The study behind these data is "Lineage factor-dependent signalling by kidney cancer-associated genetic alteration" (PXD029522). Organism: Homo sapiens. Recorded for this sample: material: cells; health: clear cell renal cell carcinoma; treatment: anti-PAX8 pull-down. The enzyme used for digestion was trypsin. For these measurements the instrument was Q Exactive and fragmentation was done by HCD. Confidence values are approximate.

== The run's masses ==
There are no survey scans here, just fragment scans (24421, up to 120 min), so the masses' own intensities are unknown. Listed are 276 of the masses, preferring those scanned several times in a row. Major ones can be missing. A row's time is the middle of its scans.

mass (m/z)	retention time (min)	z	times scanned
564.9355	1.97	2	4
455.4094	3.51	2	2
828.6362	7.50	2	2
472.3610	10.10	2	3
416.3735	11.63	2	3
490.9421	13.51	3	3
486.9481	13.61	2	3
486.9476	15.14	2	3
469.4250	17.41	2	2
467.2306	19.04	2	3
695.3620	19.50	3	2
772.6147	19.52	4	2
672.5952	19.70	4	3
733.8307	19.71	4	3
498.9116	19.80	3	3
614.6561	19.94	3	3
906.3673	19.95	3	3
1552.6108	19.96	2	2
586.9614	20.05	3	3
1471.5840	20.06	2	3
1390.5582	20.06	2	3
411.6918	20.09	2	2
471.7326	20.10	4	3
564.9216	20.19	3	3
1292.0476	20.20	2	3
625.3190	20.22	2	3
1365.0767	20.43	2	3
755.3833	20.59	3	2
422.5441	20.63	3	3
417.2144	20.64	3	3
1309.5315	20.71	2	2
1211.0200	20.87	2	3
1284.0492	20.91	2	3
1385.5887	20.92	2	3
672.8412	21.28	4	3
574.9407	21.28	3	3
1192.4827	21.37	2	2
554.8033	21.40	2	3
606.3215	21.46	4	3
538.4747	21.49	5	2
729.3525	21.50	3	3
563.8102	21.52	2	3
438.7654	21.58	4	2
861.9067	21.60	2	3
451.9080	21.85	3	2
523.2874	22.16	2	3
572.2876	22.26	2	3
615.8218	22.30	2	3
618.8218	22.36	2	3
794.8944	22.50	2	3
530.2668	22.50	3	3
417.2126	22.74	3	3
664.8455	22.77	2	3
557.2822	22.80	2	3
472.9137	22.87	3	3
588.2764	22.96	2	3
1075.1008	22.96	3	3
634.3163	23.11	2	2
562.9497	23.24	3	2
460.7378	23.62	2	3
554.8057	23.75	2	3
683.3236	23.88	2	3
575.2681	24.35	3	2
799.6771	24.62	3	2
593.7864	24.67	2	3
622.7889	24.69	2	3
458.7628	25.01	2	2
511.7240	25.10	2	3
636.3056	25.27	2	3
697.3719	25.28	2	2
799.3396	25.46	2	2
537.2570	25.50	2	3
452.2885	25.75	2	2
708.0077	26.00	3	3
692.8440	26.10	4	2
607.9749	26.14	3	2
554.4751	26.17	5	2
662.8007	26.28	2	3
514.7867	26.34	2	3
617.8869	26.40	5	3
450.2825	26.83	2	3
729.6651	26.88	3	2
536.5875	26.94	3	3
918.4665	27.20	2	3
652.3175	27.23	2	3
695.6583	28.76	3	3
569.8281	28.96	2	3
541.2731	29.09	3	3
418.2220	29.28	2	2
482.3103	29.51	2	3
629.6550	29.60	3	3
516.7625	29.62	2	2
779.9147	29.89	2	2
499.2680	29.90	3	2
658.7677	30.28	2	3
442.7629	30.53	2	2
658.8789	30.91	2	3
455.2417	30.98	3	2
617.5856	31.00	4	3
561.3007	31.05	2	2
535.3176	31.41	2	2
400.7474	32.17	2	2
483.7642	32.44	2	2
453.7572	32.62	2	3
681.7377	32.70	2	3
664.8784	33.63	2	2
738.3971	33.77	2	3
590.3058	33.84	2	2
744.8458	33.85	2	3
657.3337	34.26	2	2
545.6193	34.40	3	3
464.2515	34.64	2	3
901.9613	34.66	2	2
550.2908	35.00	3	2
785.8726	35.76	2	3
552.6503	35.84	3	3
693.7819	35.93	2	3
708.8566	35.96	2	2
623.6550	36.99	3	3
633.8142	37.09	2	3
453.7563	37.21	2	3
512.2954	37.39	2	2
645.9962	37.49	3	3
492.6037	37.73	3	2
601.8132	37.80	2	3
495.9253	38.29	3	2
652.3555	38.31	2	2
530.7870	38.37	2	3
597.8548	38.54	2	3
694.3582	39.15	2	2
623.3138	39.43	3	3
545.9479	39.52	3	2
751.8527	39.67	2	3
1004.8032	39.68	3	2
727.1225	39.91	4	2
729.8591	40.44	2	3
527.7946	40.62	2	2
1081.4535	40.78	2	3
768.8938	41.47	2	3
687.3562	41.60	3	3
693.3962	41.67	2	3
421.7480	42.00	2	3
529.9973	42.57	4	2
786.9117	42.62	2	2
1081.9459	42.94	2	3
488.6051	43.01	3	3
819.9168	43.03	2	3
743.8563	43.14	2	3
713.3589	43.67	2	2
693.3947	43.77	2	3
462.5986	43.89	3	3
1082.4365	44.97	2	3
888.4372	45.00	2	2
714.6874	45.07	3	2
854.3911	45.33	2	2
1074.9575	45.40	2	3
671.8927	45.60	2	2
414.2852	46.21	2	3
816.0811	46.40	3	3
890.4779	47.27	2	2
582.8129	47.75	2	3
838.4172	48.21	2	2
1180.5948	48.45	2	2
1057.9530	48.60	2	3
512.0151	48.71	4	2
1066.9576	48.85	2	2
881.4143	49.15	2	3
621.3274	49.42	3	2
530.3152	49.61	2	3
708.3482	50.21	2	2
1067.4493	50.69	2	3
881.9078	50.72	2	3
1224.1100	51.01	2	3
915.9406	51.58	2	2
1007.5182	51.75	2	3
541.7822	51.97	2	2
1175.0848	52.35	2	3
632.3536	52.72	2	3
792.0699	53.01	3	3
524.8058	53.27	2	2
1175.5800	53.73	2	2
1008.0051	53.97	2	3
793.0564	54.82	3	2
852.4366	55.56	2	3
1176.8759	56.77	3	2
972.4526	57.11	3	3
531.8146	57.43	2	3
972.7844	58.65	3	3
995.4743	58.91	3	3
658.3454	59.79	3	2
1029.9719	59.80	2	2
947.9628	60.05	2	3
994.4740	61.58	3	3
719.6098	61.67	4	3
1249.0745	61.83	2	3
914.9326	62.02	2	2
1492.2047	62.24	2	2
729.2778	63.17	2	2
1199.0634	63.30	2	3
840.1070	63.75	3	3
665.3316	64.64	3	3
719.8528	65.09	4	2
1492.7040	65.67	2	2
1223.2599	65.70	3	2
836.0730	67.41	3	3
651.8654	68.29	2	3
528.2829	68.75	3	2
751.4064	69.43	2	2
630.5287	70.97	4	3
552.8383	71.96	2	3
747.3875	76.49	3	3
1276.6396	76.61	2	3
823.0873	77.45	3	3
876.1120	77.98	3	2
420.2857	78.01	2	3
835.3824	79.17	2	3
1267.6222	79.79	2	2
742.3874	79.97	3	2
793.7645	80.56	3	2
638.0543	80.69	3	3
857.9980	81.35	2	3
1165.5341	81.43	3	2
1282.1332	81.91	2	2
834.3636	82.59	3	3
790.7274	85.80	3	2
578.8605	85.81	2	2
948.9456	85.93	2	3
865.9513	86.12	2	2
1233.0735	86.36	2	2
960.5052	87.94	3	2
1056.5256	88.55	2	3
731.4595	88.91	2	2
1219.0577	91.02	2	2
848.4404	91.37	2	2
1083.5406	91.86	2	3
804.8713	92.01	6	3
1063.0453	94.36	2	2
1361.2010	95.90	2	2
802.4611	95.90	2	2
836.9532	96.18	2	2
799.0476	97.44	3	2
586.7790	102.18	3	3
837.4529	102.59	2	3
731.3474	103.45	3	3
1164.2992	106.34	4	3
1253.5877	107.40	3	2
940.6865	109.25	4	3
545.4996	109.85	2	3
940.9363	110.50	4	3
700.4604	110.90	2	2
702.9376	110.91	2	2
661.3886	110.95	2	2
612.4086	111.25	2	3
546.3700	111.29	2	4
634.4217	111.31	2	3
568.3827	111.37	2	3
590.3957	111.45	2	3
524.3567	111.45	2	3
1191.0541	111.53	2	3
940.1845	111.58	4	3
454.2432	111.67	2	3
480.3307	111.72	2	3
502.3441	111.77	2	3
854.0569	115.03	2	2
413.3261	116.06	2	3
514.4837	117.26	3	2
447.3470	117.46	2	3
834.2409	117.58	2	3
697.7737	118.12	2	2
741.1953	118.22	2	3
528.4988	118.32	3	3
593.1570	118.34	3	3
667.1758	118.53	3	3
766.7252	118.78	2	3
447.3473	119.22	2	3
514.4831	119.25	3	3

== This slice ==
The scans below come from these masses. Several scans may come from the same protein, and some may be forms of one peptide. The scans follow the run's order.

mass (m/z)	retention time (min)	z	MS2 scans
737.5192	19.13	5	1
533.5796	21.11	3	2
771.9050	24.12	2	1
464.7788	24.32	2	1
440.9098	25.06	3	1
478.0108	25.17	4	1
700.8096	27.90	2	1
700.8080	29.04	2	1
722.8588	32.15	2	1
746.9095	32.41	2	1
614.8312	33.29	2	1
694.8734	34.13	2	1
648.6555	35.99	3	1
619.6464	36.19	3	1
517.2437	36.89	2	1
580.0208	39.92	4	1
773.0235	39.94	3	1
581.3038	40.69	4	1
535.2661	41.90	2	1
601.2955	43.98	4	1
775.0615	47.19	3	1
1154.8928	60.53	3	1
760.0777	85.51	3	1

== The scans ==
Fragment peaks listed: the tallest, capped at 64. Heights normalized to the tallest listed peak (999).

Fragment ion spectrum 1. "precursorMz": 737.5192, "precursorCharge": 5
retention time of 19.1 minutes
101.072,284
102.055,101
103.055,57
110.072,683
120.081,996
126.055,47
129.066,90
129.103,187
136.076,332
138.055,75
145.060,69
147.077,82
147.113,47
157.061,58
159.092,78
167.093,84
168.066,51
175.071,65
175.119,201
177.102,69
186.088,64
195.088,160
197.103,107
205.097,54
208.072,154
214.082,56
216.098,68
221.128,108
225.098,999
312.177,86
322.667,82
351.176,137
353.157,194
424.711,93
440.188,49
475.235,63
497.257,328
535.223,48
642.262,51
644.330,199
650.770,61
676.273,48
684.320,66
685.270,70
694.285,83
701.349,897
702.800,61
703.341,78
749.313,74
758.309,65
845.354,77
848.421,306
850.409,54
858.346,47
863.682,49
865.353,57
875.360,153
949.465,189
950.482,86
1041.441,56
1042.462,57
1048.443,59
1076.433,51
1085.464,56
Leading candidate: SHQSSYGQHGSGSSQSSGYGQHGSSSGQTFGFGQHR [90%]
Protein: Filaggrin-2 (FLG2, Q5D862), a common contaminant
Peak assignments: 175.119 y1, 312.177 y2, 497.257 y4, 644.330 y5, 322.667 y5(2+), 701.349 y6, 351.176 y6(2+), 848.421 y7, 424.711 y7(2+), 949.465 y8, 475.235 y8(2+), 225.098 b2, 353.157 b3, 440.188 b4, 875.360 b8, 535.223 b10(2+), 650.770 b13(2+), 694.285 b14(2+), 758.309 b15(2+), 845.354 b17(2+), 684.320 y6-NH3, 858.346 b8-NH3, 642.262 b13-NH3(2+), 749.313 b15-H2O(2+), 865.353 b18-NH3(2+), 197.103 a2, 145.060 int. GS, 147.077 int. SS-CO, 157.061 int. SS-H2O, 167.093 int. HG-CO, 175.071 int. SS, 177.102 int. FG-CO, 186.088 int. GQ, 195.088 int. HG, 205.097 int. FG, 216.098 int. QS, 101.072 Imm-Q, 110.072 Imm-H, 120.081 Imm-F, 136.076 Imm-Y

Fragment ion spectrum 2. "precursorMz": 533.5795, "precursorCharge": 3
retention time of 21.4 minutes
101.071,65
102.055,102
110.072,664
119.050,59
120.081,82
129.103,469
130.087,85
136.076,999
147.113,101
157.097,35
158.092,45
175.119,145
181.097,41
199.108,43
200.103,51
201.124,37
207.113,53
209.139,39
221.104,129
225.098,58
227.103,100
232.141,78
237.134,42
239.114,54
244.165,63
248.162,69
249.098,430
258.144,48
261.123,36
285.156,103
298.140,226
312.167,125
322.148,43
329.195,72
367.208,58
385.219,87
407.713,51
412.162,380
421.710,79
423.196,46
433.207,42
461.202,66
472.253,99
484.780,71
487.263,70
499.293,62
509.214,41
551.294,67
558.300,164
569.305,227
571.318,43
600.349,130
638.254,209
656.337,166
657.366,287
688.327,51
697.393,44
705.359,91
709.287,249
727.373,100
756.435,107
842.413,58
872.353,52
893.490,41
Leading candidate: [-17.0265]-QHYPEAYASPSHTK [99%]
Protein: Paired box protein Pax-8 (PAX8, Q06710)
Peak assignments: 147.113 y1, 248.162 y2, 385.219 y3, 472.253 y4, 569.305 y5, 285.156 y5(2+), 656.337 y6, 727.373 y7, 249.098 b2, 412.162 b3, 509.214 b4, 638.254 b5, 709.287 b6, 872.353 b7, 129.103 y1-H2O, 130.087 y1-NH3, 367.208 y3-H2O, 551.294 y5-H2O, 221.104 a2, 199.108 int. PE-CO, 225.098 int. SH, 227.103 int. PE, 239.114 int. HT, 261.123 int. YP, 298.140 int. PEA, 423.196 int. PSHT, 461.202 int. YPEA, 101.071 Imm-Q, 102.055 Imm-E, 110.072 Imm-H, 136.076 Imm-Y

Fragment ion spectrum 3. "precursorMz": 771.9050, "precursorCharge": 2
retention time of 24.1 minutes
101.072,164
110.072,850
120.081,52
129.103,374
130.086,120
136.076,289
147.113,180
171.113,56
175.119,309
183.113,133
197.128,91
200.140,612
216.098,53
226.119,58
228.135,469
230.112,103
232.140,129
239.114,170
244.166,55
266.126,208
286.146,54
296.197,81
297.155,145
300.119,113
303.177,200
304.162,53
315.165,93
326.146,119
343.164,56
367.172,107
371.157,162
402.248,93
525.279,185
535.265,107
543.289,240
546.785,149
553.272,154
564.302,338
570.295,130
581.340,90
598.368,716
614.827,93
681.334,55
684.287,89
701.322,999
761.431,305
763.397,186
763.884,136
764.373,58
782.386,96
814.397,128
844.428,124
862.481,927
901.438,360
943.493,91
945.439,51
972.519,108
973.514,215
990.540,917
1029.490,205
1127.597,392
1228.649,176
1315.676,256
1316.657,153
Leading candidate: NLSTHQTYPVVAGR [99%]
Protein: a variant or close relative of Paired box protein Pax-8 (PAX8, Q06710)
Peak assignments: 175.119 y1, 232.140 y2, 303.177 y3, 402.248 y4, 598.368 y6, 761.431 y7, 862.481 y8, 990.540 y9, 1127.597 y10, 564.302 y10(2+), 1228.649 y11, 614.827 y11(2+), 1315.676 y12, 228.135 b2, 315.165 b3, 553.272 b5, 681.334 b6, 782.386 b7, 945.439 b8, 581.340 y6-NH3, 972.519 y9-H2O, 973.514 y9-NH3, 297.155 b3-H2O, 535.265 b5-H2O, 764.373 b7-H2O, 200.140 a2, 525.279 a5, 763.397 p-NH3(2+), 171.113 int. VA, 197.128 int. PV, 230.112 int. QT, 239.114 int. TH, 266.126 int. HQ, 296.197 int. PVV, 326.146 int. STH, 367.172 int. THQ, 101.072 Imm-Q, 110.072 Imm-H, 136.076 Imm-Y

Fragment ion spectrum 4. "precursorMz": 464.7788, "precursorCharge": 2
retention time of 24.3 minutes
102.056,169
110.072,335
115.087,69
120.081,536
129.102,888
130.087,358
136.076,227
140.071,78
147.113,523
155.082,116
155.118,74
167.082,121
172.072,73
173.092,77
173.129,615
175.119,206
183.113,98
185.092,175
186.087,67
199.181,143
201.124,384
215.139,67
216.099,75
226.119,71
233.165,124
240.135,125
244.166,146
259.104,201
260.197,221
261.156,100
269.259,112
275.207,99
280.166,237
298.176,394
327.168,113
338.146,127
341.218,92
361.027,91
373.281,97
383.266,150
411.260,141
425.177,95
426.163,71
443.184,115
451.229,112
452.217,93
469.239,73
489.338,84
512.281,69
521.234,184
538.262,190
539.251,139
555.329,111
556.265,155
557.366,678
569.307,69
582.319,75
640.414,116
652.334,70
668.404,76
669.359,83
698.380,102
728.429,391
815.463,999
Leading candidate: ISGNPSLIK [99%]
Protein: Forkhead box protein P1 (FOXP1, Q9H334)
Peak assignments: 147.113 y1, 260.197 y2, 373.281 y3, 557.366 y5, 728.429 y7, 815.463 y8, 201.124 b2, 469.239 b5, 669.359 b7, 129.102 y1-H2O, 130.087 y1-NH3, 183.113 b2-H2O, 240.135 b3-H2O, 451.229 b5-H2O, 452.217 b5-NH3, 538.262 b6-H2O, 539.251 b6-NH3, 652.334 b7-NH3, 173.129 a2, 167.082 int. PS-H2O, 172.072 int. GN, 185.092 int. PS, 259.104 int. SGN, 280.166 int. PSL-H2O, 298.176 int. PSL, 411.260 int. PSLI

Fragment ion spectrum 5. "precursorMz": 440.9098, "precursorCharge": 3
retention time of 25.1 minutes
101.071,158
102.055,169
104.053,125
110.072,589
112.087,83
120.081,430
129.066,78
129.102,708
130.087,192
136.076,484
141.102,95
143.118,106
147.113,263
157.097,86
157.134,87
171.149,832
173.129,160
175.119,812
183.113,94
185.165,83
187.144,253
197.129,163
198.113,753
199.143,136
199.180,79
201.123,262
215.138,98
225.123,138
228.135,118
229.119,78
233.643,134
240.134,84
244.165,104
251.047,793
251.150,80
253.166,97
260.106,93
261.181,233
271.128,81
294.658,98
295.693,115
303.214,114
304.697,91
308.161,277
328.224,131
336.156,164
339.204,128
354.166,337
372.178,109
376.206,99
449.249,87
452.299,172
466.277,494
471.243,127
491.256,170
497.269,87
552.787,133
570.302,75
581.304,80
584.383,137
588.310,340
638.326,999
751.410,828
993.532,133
Leading candidate: VVEK[+114.0317]IGDYKR [90%]
Protein: Paired box protein Pax-8 (PAX8, Q06710)
Peak assignments: 175.119 y1, 303.214 y2, 466.277 y3, 233.643 y3(2+), 581.304 y4, 638.326 y5, 751.410 y6, 376.206 y6(2+), 993.532 y7, 497.269 y7(2+), 199.143 b2, 449.249 y3-NH3, 552.787 y8-H2O(2+), 171.149 a2, 471.243 int. VEK[+114.0317], 102.055 Imm-E, 112.087 Imm-R-NH3, 136.076 Imm-Y

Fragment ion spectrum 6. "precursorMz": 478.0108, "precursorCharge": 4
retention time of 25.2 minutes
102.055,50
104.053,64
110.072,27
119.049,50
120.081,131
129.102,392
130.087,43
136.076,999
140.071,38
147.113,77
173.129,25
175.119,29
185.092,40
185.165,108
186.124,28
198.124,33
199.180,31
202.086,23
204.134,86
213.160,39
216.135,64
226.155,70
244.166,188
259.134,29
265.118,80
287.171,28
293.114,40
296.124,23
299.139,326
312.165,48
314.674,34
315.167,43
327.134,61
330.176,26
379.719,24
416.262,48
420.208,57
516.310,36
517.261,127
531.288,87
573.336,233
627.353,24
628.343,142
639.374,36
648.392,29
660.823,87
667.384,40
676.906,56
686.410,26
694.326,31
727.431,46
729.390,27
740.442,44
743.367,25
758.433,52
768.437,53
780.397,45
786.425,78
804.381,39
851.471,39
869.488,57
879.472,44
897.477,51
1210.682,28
Leading candidate: YYETGSIRPGVIGGSKPK [99%]
Protein: Paired box protein Pax-8 (PAX8, Q06710)
Peak assignments: 147.113 y1, 244.166 y2, 516.310 y5, 573.336 y6, 287.171 y6(2+), 686.410 y7, 648.392 y13(2+), 676.906 y14(2+), 727.431 y15(2+), 327.134 b2, 129.102 y1-H2O, 130.087 y1-NH3, 226.155 y2-H2O, 299.139 a2, 185.165 int. VI-CO, 198.124 int. SK-H2O, 213.160 int. VI, 216.135 int. SK, 265.118 int. YE-CO, 293.114 int. YE, 315.167 int. IGGS, 330.176 int. GGSK, 102.055 Imm-E, 136.076 Imm-Y

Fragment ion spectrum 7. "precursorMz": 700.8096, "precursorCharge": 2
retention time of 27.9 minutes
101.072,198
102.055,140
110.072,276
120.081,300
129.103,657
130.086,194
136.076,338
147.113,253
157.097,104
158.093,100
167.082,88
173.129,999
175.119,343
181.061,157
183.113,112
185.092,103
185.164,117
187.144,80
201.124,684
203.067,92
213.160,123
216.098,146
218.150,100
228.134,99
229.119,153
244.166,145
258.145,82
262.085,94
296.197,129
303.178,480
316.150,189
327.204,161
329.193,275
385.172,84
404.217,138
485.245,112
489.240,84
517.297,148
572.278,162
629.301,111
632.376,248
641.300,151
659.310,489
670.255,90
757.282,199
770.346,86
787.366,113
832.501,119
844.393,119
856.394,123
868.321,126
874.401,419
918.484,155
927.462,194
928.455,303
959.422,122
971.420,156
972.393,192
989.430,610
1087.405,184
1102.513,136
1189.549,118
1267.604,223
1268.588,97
Leading candidate: LSIDSQSSSS[+79.9663]GPR [65%]; alternatively LSIDSQSSS[+79.9663]SGPR [30%]; alternatively LSIDSQSS[+79.9663]SSGPR [5%]
The peaks do not settle the modification site.
Protein: Paired box protein Pax-8 (PAX8, Q06710)
Peak assignments, assuming the first: 175.119 y1, 329.193 y3, 670.255 y6, 757.282 y7, 1087.405 y10, 201.124 b2, 158.093 y1-NH3, 485.245 y5-H3PO4, 572.278 y6-H3PO4, 659.310 y7-H3PO4, 787.366 y8-H3PO4, 868.321 y8-NH3, 874.401 y9-H3PO4, 989.430 y10-H3PO4, 1102.513 y11-H3PO4, 1189.549 y12-H3PO4, 183.113 b2-H2O, 296.197 b3-H2O, 173.129 a2, 203.067 int. DS, 216.098 int. SQ, 229.119 int. ID, 316.150 int. SID, 101.072 Imm-Q

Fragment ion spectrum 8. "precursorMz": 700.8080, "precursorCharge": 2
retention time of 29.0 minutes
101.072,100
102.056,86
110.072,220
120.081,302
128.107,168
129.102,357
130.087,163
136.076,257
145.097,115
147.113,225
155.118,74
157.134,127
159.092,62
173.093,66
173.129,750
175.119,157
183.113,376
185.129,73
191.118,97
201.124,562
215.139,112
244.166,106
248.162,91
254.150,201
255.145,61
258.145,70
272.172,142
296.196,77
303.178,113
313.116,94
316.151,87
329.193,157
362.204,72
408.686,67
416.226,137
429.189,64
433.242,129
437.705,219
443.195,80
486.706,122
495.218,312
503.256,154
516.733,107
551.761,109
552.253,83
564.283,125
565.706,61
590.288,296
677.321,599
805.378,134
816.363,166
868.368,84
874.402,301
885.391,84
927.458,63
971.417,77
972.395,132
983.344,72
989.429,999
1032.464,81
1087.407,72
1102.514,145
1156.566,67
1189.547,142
Leading candidate: LSIDS[+79.9663]QSSSSGPR [99%]
Protein: Paired box protein Pax-8 (PAX8, Q06710)
Peak assignments: 175.119 y1, 272.172 y2, 329.193 y3, 416.226 y4, 503.256 y5, 590.288 y6, 677.321 y7, 805.378 y8, 1087.407 y10, 201.124 b2, 255.145 y2-NH3, 874.402 y9-H3PO4, 437.705 y9-H3PO4(2+), 989.429 y10-H3PO4, 495.218 y10-H3PO4(2+), 1102.514 y11-H3PO4, 551.761 y11-H3PO4(2+), 1189.547 y12-H3PO4, 183.113 b2-H2O, 296.196 b3-H2O, 173.129 a2, 316.151 int. SID, 101.072 Imm-Q

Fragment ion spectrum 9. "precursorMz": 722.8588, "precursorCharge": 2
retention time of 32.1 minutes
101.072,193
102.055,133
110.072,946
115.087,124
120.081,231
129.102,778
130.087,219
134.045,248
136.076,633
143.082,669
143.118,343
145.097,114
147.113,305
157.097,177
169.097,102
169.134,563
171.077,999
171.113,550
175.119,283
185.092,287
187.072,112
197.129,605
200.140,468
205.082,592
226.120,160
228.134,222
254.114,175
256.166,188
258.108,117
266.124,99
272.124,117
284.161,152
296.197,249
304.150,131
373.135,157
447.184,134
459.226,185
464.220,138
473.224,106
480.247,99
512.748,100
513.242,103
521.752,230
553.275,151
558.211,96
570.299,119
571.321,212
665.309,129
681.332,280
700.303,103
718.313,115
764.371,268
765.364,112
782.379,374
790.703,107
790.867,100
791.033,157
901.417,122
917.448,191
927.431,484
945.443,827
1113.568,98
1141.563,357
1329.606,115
Leading candidate: NLSTHQTYPVVAD [99%]
Protein: Paired box protein Pax-8 (PAX8, Q06710)
Peak assignments: 134.045 y1, 205.082 y2, 304.150 y3, 228.134 b2, 553.275 b5, 681.332 b6, 782.379 b7, 945.443 b8, 473.224 b8(2+), 521.752 b9(2+), 1141.563 b10, 187.072 y2-H2O, 927.431 b8-H2O, 464.220 b8-H2O(2+), 512.748 b9-H2O(2+), 513.242 b9-NH3(2+), 200.140 a2, 917.448 a8, 1113.568 a10, 143.118 int. VA-CO, 169.134 int. PV-CO, 171.113 int. VA, 197.129 int. PV, 266.124 int. HQ, 296.197 int. PVV, 101.072 Imm-Q, 110.072 Imm-H, 136.076 Imm-Y

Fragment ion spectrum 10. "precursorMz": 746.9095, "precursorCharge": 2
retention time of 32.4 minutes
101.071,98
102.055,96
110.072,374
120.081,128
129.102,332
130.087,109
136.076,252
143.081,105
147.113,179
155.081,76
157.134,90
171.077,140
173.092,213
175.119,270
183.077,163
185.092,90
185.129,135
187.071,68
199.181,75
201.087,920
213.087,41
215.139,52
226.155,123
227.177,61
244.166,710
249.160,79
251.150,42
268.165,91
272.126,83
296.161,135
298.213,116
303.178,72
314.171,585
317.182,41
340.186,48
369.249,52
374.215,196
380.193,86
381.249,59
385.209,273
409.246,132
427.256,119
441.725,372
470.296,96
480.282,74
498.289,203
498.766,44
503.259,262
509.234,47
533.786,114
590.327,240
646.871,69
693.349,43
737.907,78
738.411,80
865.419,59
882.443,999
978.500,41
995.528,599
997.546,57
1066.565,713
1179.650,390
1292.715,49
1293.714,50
Leading candidate: EAILAIHK[+114.0317]EAQR [90%]
Protein: Alpha-actinin-4 (ACTN4, O43707)
Peak assignments: 175.119 y1, 303.178 y2, 374.215 y3, 503.259 y4, 882.443 y6, 441.725 y6(2+), 995.528 y7, 1066.565 y8, 533.786 y8(2+), 1179.650 y9, 590.327 y9(2+), 646.871 y10(2+), 201.087 b2, 314.171 b3, 427.256 b4, 498.289 b5, 865.419 y6-NH3, 978.500 y7-NH3, 183.077 b2-H2O, 296.161 b3-H2O, 409.246 b4-H2O, 480.282 b5-H2O, 102.055 a1, 173.092 a2, 470.296 a5, 737.907 p-H2O(2+), 157.134 int. AI-CO, 185.129 int. AI, 199.181 int. IL-CO, 227.177 int. IL, 251.150 int. IH, 298.213 int. AIL, 369.249 int. AILA, 380.193 int. HK[+114.0317], 509.234 int. HK[+114.0317]E, 101.071 Imm-Q, 110.072 Imm-H, 738.411 p-H2O(2+)+i

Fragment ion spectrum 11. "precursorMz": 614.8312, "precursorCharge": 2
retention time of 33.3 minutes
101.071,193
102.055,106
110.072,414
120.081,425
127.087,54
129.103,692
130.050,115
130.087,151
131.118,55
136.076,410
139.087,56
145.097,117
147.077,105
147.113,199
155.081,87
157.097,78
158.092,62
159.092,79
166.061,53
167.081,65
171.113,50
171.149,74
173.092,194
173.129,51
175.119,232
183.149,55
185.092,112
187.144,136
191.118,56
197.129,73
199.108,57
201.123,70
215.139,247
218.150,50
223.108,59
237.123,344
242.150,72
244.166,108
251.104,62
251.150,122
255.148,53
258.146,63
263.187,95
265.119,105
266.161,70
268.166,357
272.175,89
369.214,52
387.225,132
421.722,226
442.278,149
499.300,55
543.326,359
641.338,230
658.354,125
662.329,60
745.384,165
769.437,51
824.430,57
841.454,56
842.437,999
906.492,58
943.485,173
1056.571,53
Leading candidate: ATLTPSN[+0.9840]TPLGR [99%]
Protein: Paired box protein Pax-8 (PAX8, Q06710)
Peak assignments: 175.119 y1, 442.278 y4, 543.326 y5, 658.354 y6, 745.384 y7, 842.437 y8, 421.722 y8(2+), 943.485 y9, 1056.571 y10, 173.092 b2, 387.225 b4, 158.092 y1-NH3, 824.430 y8-H2O, 155.081 b2-H2O, 268.166 b3-H2O, 369.214 b4-H2O, 145.097 a2

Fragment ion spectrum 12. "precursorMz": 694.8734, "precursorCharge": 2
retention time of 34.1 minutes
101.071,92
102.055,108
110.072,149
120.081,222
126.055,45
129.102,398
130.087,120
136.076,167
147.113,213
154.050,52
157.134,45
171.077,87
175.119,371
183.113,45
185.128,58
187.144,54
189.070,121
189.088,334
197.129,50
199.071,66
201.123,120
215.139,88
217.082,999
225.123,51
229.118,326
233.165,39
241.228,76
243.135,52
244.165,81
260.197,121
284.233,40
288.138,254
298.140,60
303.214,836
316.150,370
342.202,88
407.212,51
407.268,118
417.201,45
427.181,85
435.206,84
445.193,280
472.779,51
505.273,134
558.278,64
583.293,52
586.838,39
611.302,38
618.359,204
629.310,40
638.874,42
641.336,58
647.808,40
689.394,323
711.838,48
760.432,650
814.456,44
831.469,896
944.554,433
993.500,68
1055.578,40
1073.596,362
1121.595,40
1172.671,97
Leading candidate: SEVELAAALSDKR [99%]
Protein: Lamin-B2 (LMNB2, Q03252)
Peak assignments: 175.119 y1, 303.214 y2, 505.273 y4, 618.359 y5, 689.394 y6, 760.432 y7, 831.469 y8, 944.554 y9, 472.779 y9(2+), 1073.596 y10, 1172.671 y11, 586.838 y11(2+), 217.082 b2, 316.150 b3, 445.193 b4, 558.278 b5, 629.310 b6, 1055.578 y10-H2O, 199.071 b2-H2O, 298.140 b3-H2O, 427.181 b4-H2O, 611.302 b6-H2O, 189.088 a2, 417.201 a4, 157.134 int. LA-CO, 183.113 int. LS-H2O, 185.128 int. LA, 201.123 int. LS, 215.139 int. EL-CO, 225.123 int. EL-H2O, 229.118 int. EV, 243.135 int. EL, 342.202 int. VEL, 102.055 Imm-E

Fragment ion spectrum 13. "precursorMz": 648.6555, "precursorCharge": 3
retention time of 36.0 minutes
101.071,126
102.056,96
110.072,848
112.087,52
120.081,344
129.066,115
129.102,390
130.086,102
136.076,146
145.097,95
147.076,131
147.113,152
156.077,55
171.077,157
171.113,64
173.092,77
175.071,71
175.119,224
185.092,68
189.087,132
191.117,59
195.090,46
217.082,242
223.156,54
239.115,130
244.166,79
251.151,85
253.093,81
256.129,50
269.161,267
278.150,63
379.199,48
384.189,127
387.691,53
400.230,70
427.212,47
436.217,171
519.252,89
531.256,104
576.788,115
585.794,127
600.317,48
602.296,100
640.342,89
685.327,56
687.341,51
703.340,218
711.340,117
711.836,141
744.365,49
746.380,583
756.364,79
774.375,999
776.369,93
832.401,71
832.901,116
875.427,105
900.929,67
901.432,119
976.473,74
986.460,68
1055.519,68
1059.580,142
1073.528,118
Leading candidate: SSTSRPSAPPTTATAFDHL [99%]
Protein: Paired box protein Pax-8 (PAX8, Q06710)
Peak assignments: 269.161 y2, 384.189 y3, 531.256 y4, 602.296 y5, 875.427 y8, 976.473 y9, 1073.528 y10, 175.071 b2, 519.252 b5, 703.340 b7, 774.375 b8, 387.691 b8(2+), 436.217 b9(2+), 585.794 b12(2+), 251.151 y2-H2O, 1055.519 y10-H2O, 685.327 b7-H2O, 756.364 b8-H2O, 427.212 b9-H2O(2+), 576.788 b12-H2O(2+), 147.076 a2, 746.380 a8, 145.097 int. TA-CO, 171.077 int. ST-H2O, 173.092 int. TA, 185.092 int. PS, 189.087 int. ST, 253.093 int. DH, 256.129 int. PSA, 110.072 Imm-H, 112.087 Imm-R-NH3, 120.081 Imm-F

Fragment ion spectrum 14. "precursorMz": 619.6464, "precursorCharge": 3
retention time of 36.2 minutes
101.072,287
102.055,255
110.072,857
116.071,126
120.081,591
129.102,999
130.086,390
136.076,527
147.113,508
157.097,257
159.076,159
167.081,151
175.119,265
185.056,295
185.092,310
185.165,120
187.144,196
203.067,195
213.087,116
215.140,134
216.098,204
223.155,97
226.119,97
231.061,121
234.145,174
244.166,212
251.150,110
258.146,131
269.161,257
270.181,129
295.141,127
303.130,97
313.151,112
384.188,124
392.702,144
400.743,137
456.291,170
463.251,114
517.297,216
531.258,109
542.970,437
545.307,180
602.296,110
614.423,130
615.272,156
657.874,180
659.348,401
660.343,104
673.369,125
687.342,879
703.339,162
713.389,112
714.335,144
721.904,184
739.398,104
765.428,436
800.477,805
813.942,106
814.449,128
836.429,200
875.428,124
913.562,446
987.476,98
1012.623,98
Against scan 13, the neutral mass is about 87.03 Da lighter. Recurring here: scan 13's y2, y3, y4, y5 and y8. Moved by the same mass, divided by the ion's charge: scan 13's b8 to 687.342 (b7 here), b9(2+) to 392.702 (b8(2+) here).
Leading candidate: STSRPSAPPTTATAFDHL [90%]
Protein: Paired box protein Pax-8 (PAX8, Q06710)
Peak assignments: 269.161 y2, 384.188 y3, 531.258 y4, 602.296 y5, 703.339 y6, 875.428 y8, 687.342 b7, 392.702 b8(2+), 251.150 y2-H2O, 659.348 a7, 110.072 Imm-H, 120.081 Imm-F

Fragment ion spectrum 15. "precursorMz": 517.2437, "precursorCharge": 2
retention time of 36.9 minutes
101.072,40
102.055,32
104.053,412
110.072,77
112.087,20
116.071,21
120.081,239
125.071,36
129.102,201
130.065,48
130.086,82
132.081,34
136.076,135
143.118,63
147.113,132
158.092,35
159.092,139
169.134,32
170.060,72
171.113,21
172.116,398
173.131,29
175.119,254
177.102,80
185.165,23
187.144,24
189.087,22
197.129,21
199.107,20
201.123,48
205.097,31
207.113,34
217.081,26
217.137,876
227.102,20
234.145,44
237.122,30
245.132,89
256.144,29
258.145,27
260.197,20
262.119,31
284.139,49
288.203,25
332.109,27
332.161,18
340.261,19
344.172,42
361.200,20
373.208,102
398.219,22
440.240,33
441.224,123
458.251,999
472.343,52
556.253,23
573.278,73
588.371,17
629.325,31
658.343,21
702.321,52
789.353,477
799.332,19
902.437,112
Leading candidate: MLSEDPWR [99%]
Protein: Hepatocyte nuclear factor 1-beta (HNF1B, P35680)
Peak assignments: 175.119 y1, 361.200 y2, 458.251 y3, 573.278 y4, 702.321 y5, 789.353 y6, 902.437 y7, 245.132 b2, 332.161 b3, 158.092 y1-NH3, 344.172 y2-NH3, 440.240 y3-H2O, 441.224 y3-NH3, 556.253 y4-NH3, 217.137 a2, 189.087 int. SE-CO, 201.123 int. LS, 217.081 int. SE, 256.144 int. PW-CO, 284.139 int. PW, 332.109 int. SED, 102.055 Imm-E, 104.053 Imm-M, 112.087 Imm-R-NH3, 159.092 Imm-W

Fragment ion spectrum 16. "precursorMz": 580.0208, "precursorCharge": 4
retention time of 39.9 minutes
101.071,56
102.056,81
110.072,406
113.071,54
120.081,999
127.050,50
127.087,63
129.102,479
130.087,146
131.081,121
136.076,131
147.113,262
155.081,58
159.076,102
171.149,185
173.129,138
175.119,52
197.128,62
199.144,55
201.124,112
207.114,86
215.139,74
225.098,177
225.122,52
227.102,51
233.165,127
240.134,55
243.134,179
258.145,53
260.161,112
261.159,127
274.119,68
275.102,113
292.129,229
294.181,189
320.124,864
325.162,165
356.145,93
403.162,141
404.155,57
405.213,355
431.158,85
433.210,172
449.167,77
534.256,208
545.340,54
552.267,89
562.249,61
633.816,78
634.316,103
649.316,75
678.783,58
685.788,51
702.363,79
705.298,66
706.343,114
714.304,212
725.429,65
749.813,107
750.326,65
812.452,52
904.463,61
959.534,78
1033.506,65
Leading candidate: ASFNHFDK[+114.0317]DHGGALGPEEFK [35%]
Protein: Alpha-actinin-4 (ACTN4, O43707), if the peptide is right
Peak assignments: 147.113 y1, 294.181 y2, 552.267 y4, 649.316 y5, 325.162 y5(2+), 706.343 y6, 159.076 b2, 685.788 b11(2+), 714.304 b12(2+), 749.813 b13(2+), 129.102 y1-H2O, 130.087 y1-NH3, 405.213 y3-H2O, 534.256 y4-H2O, 403.162 b4-NH3, 705.298 b12-H2O(2+), 131.081 a2, 127.087 int. GP-CO, 155.081 int. GP, 227.102 int. PE, 356.145 int. PEE, 102.056 Imm-E, 110.072 Imm-H, 120.081 Imm-F

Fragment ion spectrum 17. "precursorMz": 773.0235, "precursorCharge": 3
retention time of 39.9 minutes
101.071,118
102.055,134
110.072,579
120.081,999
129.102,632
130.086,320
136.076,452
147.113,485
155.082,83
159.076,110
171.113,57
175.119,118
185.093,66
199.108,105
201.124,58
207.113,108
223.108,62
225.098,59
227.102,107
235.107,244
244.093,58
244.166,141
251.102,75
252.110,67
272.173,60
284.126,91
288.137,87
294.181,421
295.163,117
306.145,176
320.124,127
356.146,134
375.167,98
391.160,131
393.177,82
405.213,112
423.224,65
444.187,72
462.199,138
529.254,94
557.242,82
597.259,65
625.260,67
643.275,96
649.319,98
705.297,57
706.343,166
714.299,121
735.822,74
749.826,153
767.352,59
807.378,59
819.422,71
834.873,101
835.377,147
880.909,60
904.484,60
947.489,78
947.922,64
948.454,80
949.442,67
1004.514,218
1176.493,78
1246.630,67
Leading candidate: ASFNHFDK[+114.0317]DHGGALGPEEFK [85%]
Protein: Alpha-actinin-4 (ACTN4, O43707)
Peak assignments: 147.113 y1, 294.181 y2, 423.224 y3, 649.319 y5, 706.343 y6, 819.422 y7, 947.489 y9, 1004.514 y10, 807.378 y14(2+), 880.909 y15(2+), 949.442 y16(2+), 159.076 b2, 306.145 b3, 557.242 b5, 1176.493 b9, 714.299 b12(2+), 749.826 b13(2+), 834.873 b15(2+), 947.922 b17(2+), 129.102 y1-H2O, 130.086 y1-NH3, 405.213 y3-H2O, 288.137 b3-H2O, 705.297 b12-H2O(2+), 529.254 a5, 767.352 p-NH3(3+), 155.082 int. GP, 171.113 int. LG, 199.108 int. PE-CO, 207.113 int. SF-CO, 227.102 int. PE, 235.107 int. SF, 252.110 int. NH, 284.126 int. GPE, 356.146 int. PEE, 102.055 Imm-E, 110.072 Imm-H, 120.081 Imm-F, 835.377 b15(2+)+i

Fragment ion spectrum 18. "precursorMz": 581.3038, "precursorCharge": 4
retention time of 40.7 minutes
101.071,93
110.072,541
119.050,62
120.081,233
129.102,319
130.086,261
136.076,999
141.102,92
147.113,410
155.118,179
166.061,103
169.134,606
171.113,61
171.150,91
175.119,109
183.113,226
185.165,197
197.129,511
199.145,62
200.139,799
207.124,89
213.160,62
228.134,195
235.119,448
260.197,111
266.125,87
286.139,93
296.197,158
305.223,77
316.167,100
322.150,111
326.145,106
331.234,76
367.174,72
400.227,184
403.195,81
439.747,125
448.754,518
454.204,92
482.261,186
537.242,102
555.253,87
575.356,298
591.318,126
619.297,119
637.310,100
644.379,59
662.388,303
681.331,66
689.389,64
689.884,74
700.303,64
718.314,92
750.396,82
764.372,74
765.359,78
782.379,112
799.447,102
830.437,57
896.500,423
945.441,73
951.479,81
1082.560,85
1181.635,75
Compared with scan 9, this peptide measures about 877.48 Da heavier. Shared peaks include scan 9's b2, b6, b7 and b8. Moved by the same mass: scan 9's y2 to 1082.560 (y10 here), y3 to 1181.635 (y11 here).
Leading candidate: NLSTHQTYPVVADPHSPFAIK [99%]
Protein: Paired box protein Pax-8 (PAX8, Q06710)
Peak assignments: 147.113 y1, 260.197 y2, 331.234 y3, 575.356 y5, 662.388 y6, 799.447 y7, 400.227 y7(2+), 896.500 y8, 448.754 y8(2+), 1082.560 y10, 1181.635 y11, 591.318 y11(2+), 228.134 b2, 681.331 b6, 782.379 b7, 945.441 b8, 129.102 y1-H2O, 130.086 y1-NH3, 644.379 y6-H2O, 439.747 y8-H2O(2+), 764.372 b7-H2O, 765.359 b7-NH3, 200.139 a2, 169.134 int. PV-CO, 171.113 int. VA, 171.150 int. VV-CO, 197.129 int. PV, 199.145 int. VV, 207.124 int. PH-CO, 235.119 int. PH, 266.125 int. HQ, 286.139 int. VAD, 296.197 int. PVV, 316.167 int. PFA, 322.150 int. PHS, 326.145 int. STH, 367.174 int. THQ, 403.195 int. SPFA, 454.204 int. STHQ, 482.261 int. PVVAD, 637.310 int. PHSPFA, 101.071 Imm-Q, 110.072 Imm-H, 120.081 Imm-F, 136.076 Imm-Y

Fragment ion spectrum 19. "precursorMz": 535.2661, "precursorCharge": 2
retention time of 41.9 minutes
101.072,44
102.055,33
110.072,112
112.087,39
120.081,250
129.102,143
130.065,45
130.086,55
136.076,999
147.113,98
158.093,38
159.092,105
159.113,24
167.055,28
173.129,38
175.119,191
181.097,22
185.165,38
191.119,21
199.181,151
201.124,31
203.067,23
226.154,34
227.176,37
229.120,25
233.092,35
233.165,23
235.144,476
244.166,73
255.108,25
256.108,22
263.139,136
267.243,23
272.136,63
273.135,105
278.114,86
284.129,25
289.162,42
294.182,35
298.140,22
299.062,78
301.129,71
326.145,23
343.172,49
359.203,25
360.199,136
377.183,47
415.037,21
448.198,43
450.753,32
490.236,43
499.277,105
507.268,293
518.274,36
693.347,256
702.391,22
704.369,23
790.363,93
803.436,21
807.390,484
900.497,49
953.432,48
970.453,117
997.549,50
Leading candidate: VYNWFANR [99%]
Protein: Hepatocyte nuclear factor 1-beta (HNF1B, P35680) (or a close relative)
Peak assignments: 175.119 y1, 289.162 y2, 360.199 y3, 507.268 y4, 693.347 y5, 807.390 y6, 970.453 y7, 263.139 b2, 377.183 b3, 158.093 y1-NH3, 272.136 y2-NH3, 343.172 y3-NH3, 490.236 y4-NH3, 790.363 y6-NH3, 953.432 y7-NH3, 235.144 a2, 273.135 int. NW-CO, 278.114 int. YN, 301.129 int. NW, 448.198 int. NWF, 112.087 Imm-R-NH3, 120.081 Imm-F, 136.076 Imm-Y, 159.092 Imm-W

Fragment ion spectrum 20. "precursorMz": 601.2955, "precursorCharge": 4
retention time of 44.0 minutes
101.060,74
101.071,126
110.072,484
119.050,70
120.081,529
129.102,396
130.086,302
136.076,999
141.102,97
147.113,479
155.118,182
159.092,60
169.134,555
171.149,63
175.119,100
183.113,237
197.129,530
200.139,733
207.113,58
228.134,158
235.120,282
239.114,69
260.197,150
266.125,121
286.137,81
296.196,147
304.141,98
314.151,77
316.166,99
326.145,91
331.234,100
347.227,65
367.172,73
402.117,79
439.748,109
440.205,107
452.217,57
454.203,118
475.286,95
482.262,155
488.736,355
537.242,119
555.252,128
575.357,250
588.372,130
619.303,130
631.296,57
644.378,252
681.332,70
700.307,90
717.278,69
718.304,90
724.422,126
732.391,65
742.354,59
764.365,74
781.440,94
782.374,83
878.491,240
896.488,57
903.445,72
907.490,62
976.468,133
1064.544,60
Compared with scan 18, the neutral mass is about 79.97 Da heavier. Recurring here: scan 18's b2, b6, b7, y1, y2, y3 and y5. Moved by the same mass, divided by the ion's charge: scan 18's y6 to 742.354, y8 to 976.468, y8(2+) to 488.736.
Leading candidate: NLSTHQTYPVVADPHS[+79.9663]PFAIK [99%]
Protein: Paired box protein Pax-8 (PAX8, Q06710)
Peak assignments: 147.113 y1, 260.197 y2, 331.234 y3, 575.357 y5, 742.354 y6, 976.468 y8, 488.736 y8(2+), 228.134 b2, 681.332 b6, 782.374 b7, 129.102 y1-H2O, 130.086 y1-NH3, 644.378 y6-H3PO4, 781.440 y7-H3PO4, 878.491 y8-H3PO4, 439.748 y8-H3PO4(2+), 537.242 y9-H2O(2+), 1064.544 y10-H3PO4, 764.365 b7-H2O, 200.139 a2, 169.134 int. PV-CO, 197.129 int. PV, 235.120 int. PH, 239.114 int. TH, 266.125 int. HQ, 286.137 int. VAD, 296.196 int. PVV, 316.166 int. PFA, 326.145 int. STH, 367.172 int. THQ, 402.117 int. PHS[+79.9663], 454.203 int. STHQ, 482.262 int. PVVAD, 717.278 int. PHS[+79.9663]PFA, 101.071 Imm-Q, 110.072 Imm-H, 120.081 Imm-F, 136.076 Imm-Y

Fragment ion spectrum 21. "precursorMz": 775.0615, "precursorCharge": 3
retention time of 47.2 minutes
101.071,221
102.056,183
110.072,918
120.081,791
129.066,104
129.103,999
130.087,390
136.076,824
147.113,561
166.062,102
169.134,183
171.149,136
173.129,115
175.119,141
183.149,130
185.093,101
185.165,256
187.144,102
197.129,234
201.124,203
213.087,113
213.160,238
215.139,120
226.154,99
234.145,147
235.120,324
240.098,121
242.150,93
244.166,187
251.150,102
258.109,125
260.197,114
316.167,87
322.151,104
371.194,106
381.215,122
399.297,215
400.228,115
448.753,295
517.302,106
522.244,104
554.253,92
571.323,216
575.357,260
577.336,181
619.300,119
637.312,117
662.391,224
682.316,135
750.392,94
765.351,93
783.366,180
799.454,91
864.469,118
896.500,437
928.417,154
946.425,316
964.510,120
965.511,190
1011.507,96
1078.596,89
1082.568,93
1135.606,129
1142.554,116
Against scan 18, this peptide measures about 0.98 Da heavier. Recurring here: that scan's y2, y5, y6, y7, y7(2+), y8, y8(2+) and y10. Shifted by that mass: that scan's b6 to 682.316, b7 to 783.366, b8 to 946.425.
Leading candidate: N[+0.9840]LSTHQTYPVVADPHSPFAIK [95%]
Protein: Paired box protein Pax-8 (PAX8, Q06710)
Peak assignments: 147.113 y1, 260.197 y2, 575.357 y5, 662.391 y6, 799.454 y7, 400.228 y7(2+), 896.500 y8, 448.753 y8(2+), 1082.568 y10, 554.253 b5, 682.316 b6, 783.366 b7, 946.425 b8, 522.244 b9(2+), 1142.554 b10, 129.103 y1-H2O, 130.087 y1-NH3, 765.351 b7-H2O, 928.417 b8-H2O, 201.124 a2, 169.134 int. PV-CO, 185.093 int. SP, 197.129 int. PV, 213.087 int. DP, 235.120 int. PH, 316.167 int. PFA, 322.151 int. PHS, 637.312 int. PHSPFA, 101.071 Imm-Q, 110.072 Imm-H, 120.081 Imm-F, 136.076 Imm-Y

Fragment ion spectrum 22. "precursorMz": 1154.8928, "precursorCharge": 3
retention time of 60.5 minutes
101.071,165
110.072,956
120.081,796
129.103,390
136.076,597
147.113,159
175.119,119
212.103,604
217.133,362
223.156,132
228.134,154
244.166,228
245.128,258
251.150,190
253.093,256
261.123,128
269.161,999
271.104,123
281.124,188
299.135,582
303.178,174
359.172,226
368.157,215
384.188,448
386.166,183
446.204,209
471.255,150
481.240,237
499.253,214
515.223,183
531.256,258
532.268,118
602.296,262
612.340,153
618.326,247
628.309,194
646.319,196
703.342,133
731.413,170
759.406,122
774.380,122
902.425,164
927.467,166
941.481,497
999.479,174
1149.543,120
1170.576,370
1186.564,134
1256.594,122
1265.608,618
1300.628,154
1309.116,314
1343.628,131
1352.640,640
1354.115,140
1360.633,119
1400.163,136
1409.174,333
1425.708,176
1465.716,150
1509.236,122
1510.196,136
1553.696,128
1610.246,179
Against scan 13, this peptide measures about 1518.71 Da heavier. Recurring here: that scan's y2, y3, y4 and y5.
Leading candidate: FPNSSLLSSPYYYSSTSRPSAPPTTATAFDHL [99%]
Protein: Paired box protein Pax-8 (PAX8, Q06710)
Peak assignments: 269.161 y2, 384.188 y3, 531.256 y4, 602.296 y5, 703.342 y6, 774.380 y7, 1170.576 y11, 1425.708 y14, 1265.608 y23(2+), 1309.116 y24(2+), 1352.640 y25(2+), 1409.174 y26(2+), 1465.716 y27(2+), 1509.236 y28(2+), 245.128 b2, 359.172 b3, 446.204 b4, 646.319 b6, 759.406 b7, 251.150 y2-H2O, 1256.594 y23-H2O(2+), 1343.628 y25-H2O(2+), 1400.163 y26-H2O(2+), 515.223 b5-H2O, 628.309 b6-H2O, 1186.564 b22-H2O(2+), 217.133 a2, 618.326 a6, 731.413 a7, 212.103 int. PN, 253.093 int. DH, 261.123 int. PY, 281.124 int. PNS-H2O, 299.135 int. PNS, 386.166 int. PNSS, 499.253 int. PNSSL, 612.340 int. PNSSLL, 110.072 Imm-H, 120.081 Imm-F, 136.076 Imm-Y

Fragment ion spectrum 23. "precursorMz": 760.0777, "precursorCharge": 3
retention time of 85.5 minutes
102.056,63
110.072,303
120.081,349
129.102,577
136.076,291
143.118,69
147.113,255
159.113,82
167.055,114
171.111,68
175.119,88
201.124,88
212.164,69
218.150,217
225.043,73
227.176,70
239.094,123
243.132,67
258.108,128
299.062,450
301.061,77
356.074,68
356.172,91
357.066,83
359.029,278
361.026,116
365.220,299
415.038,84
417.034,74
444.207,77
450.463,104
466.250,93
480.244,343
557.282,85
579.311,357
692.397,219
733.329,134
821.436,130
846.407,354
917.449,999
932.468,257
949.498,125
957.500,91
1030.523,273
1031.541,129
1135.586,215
Leading candidate: FAHFTELAIISVQEIVDFAK [99%]
Protein: Oxysterols receptor LXR-beta (NR1H2, P55055)
Peak assignments: 147.113 y1, 218.150 y2, 365.220 y3, 480.244 y4, 579.311 y5, 692.397 y6, 821.436 y7, 949.498 y8, 1135.586 y10, 356.172 b3, 733.329 b6, 846.407 b7, 917.449 b8, 1030.523 b9, 957.500 b17(2+), 129.102 y1-H2O, 201.124 y2-NH3, 932.468 y8-NH3, 466.250 y8-H2O(2+), 1031.541 y9-NH3, 227.176 int. II, 243.132 int. EL, 258.108 int. QE, 444.207 int. SVQE, 102.056 Imm-E, 110.072 Imm-H, 120.081 Imm-F

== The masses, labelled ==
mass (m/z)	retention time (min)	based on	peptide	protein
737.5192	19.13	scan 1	SHQSSYGQHGSGSSQSSGYGQHGSSSGQTFGFGQHR	FLG2, a contaminant
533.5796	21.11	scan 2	[-17.0265]-QHYPEAYASPSHTK	PAX8
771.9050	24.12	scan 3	NLSTHQTYPVVAGR	a variant or close relative of PAX8
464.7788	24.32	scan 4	ISGNPSLIK	FOXP1
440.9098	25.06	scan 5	VVEK[+114.0317]IGDYKR	PAX8
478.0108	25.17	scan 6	YYETGSIRPGVIGGSKPK	PAX8
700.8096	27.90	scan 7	LSIDSQSSSS[+79.9663]GPR (site uncertain)	PAX8
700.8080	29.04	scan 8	LSIDS[+79.9663]QSSSSGPR	PAX8
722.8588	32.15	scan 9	NLSTHQTYPVVAD	PAX8
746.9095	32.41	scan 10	EAILAIHK[+114.0317]EAQR	ACTN4
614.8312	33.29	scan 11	ATLTPSN[+0.9840]TPLGR	PAX8
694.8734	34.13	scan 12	SEVELAAALSDKR	LMNB2
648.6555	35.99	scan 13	SSTSRPSAPPTTATAFDHL	PAX8
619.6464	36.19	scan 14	STSRPSAPPTTATAFDHL	PAX8
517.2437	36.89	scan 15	MLSEDPWR	HNF1B
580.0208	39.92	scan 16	ASFNHFDK[+114.0317]DHGGALGPEEFK (only a guess)	ACTN4, if the peptide is right
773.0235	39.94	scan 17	ASFNHFDK[+114.0317]DHGGALGPEEFK	ACTN4
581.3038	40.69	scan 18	NLSTHQTYPVVADPHSPFAIK	PAX8
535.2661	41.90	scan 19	VYNWFANR	HNF1B (or a close relative)
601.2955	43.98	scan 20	NLSTHQTYPVVADPHS[+79.9663]PFAIK	PAX8
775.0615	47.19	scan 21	N[+0.9840]LSTHQTYPVVADPHSPFAIK	PAX8
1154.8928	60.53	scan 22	FPNSSLLSSPYYYSSTSRPSAPPTTATAFDHL	PAX8
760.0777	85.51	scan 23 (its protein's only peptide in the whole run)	FAHFTELAIISVQEIVDFAK	NR1H2 (rests on one peptide)

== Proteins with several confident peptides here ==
- Scans 2, 3, 5, 6, 7, 8, 9, 11, 13, 14, 18, 20, 21 and 22: 11 peptides of Paired box protein Pax-8 (PAX8, Q06710) or of its close relatives.
- Scans 10 and 17: 2 peptides of Alpha-actinin-4 (ACTN4, O43707). These scans cover residues 585-596 and 772-791 of its 911 residues. Scan 16 may belong here too.
- Scans 15 and 19: 2 peptides of Hepatocyte nuclear factor 1-beta (HNF1B, P35680). These scans cover residues 113-120 and 296-303 of its 557 residues. 1 of the peptides could also come from a close relative.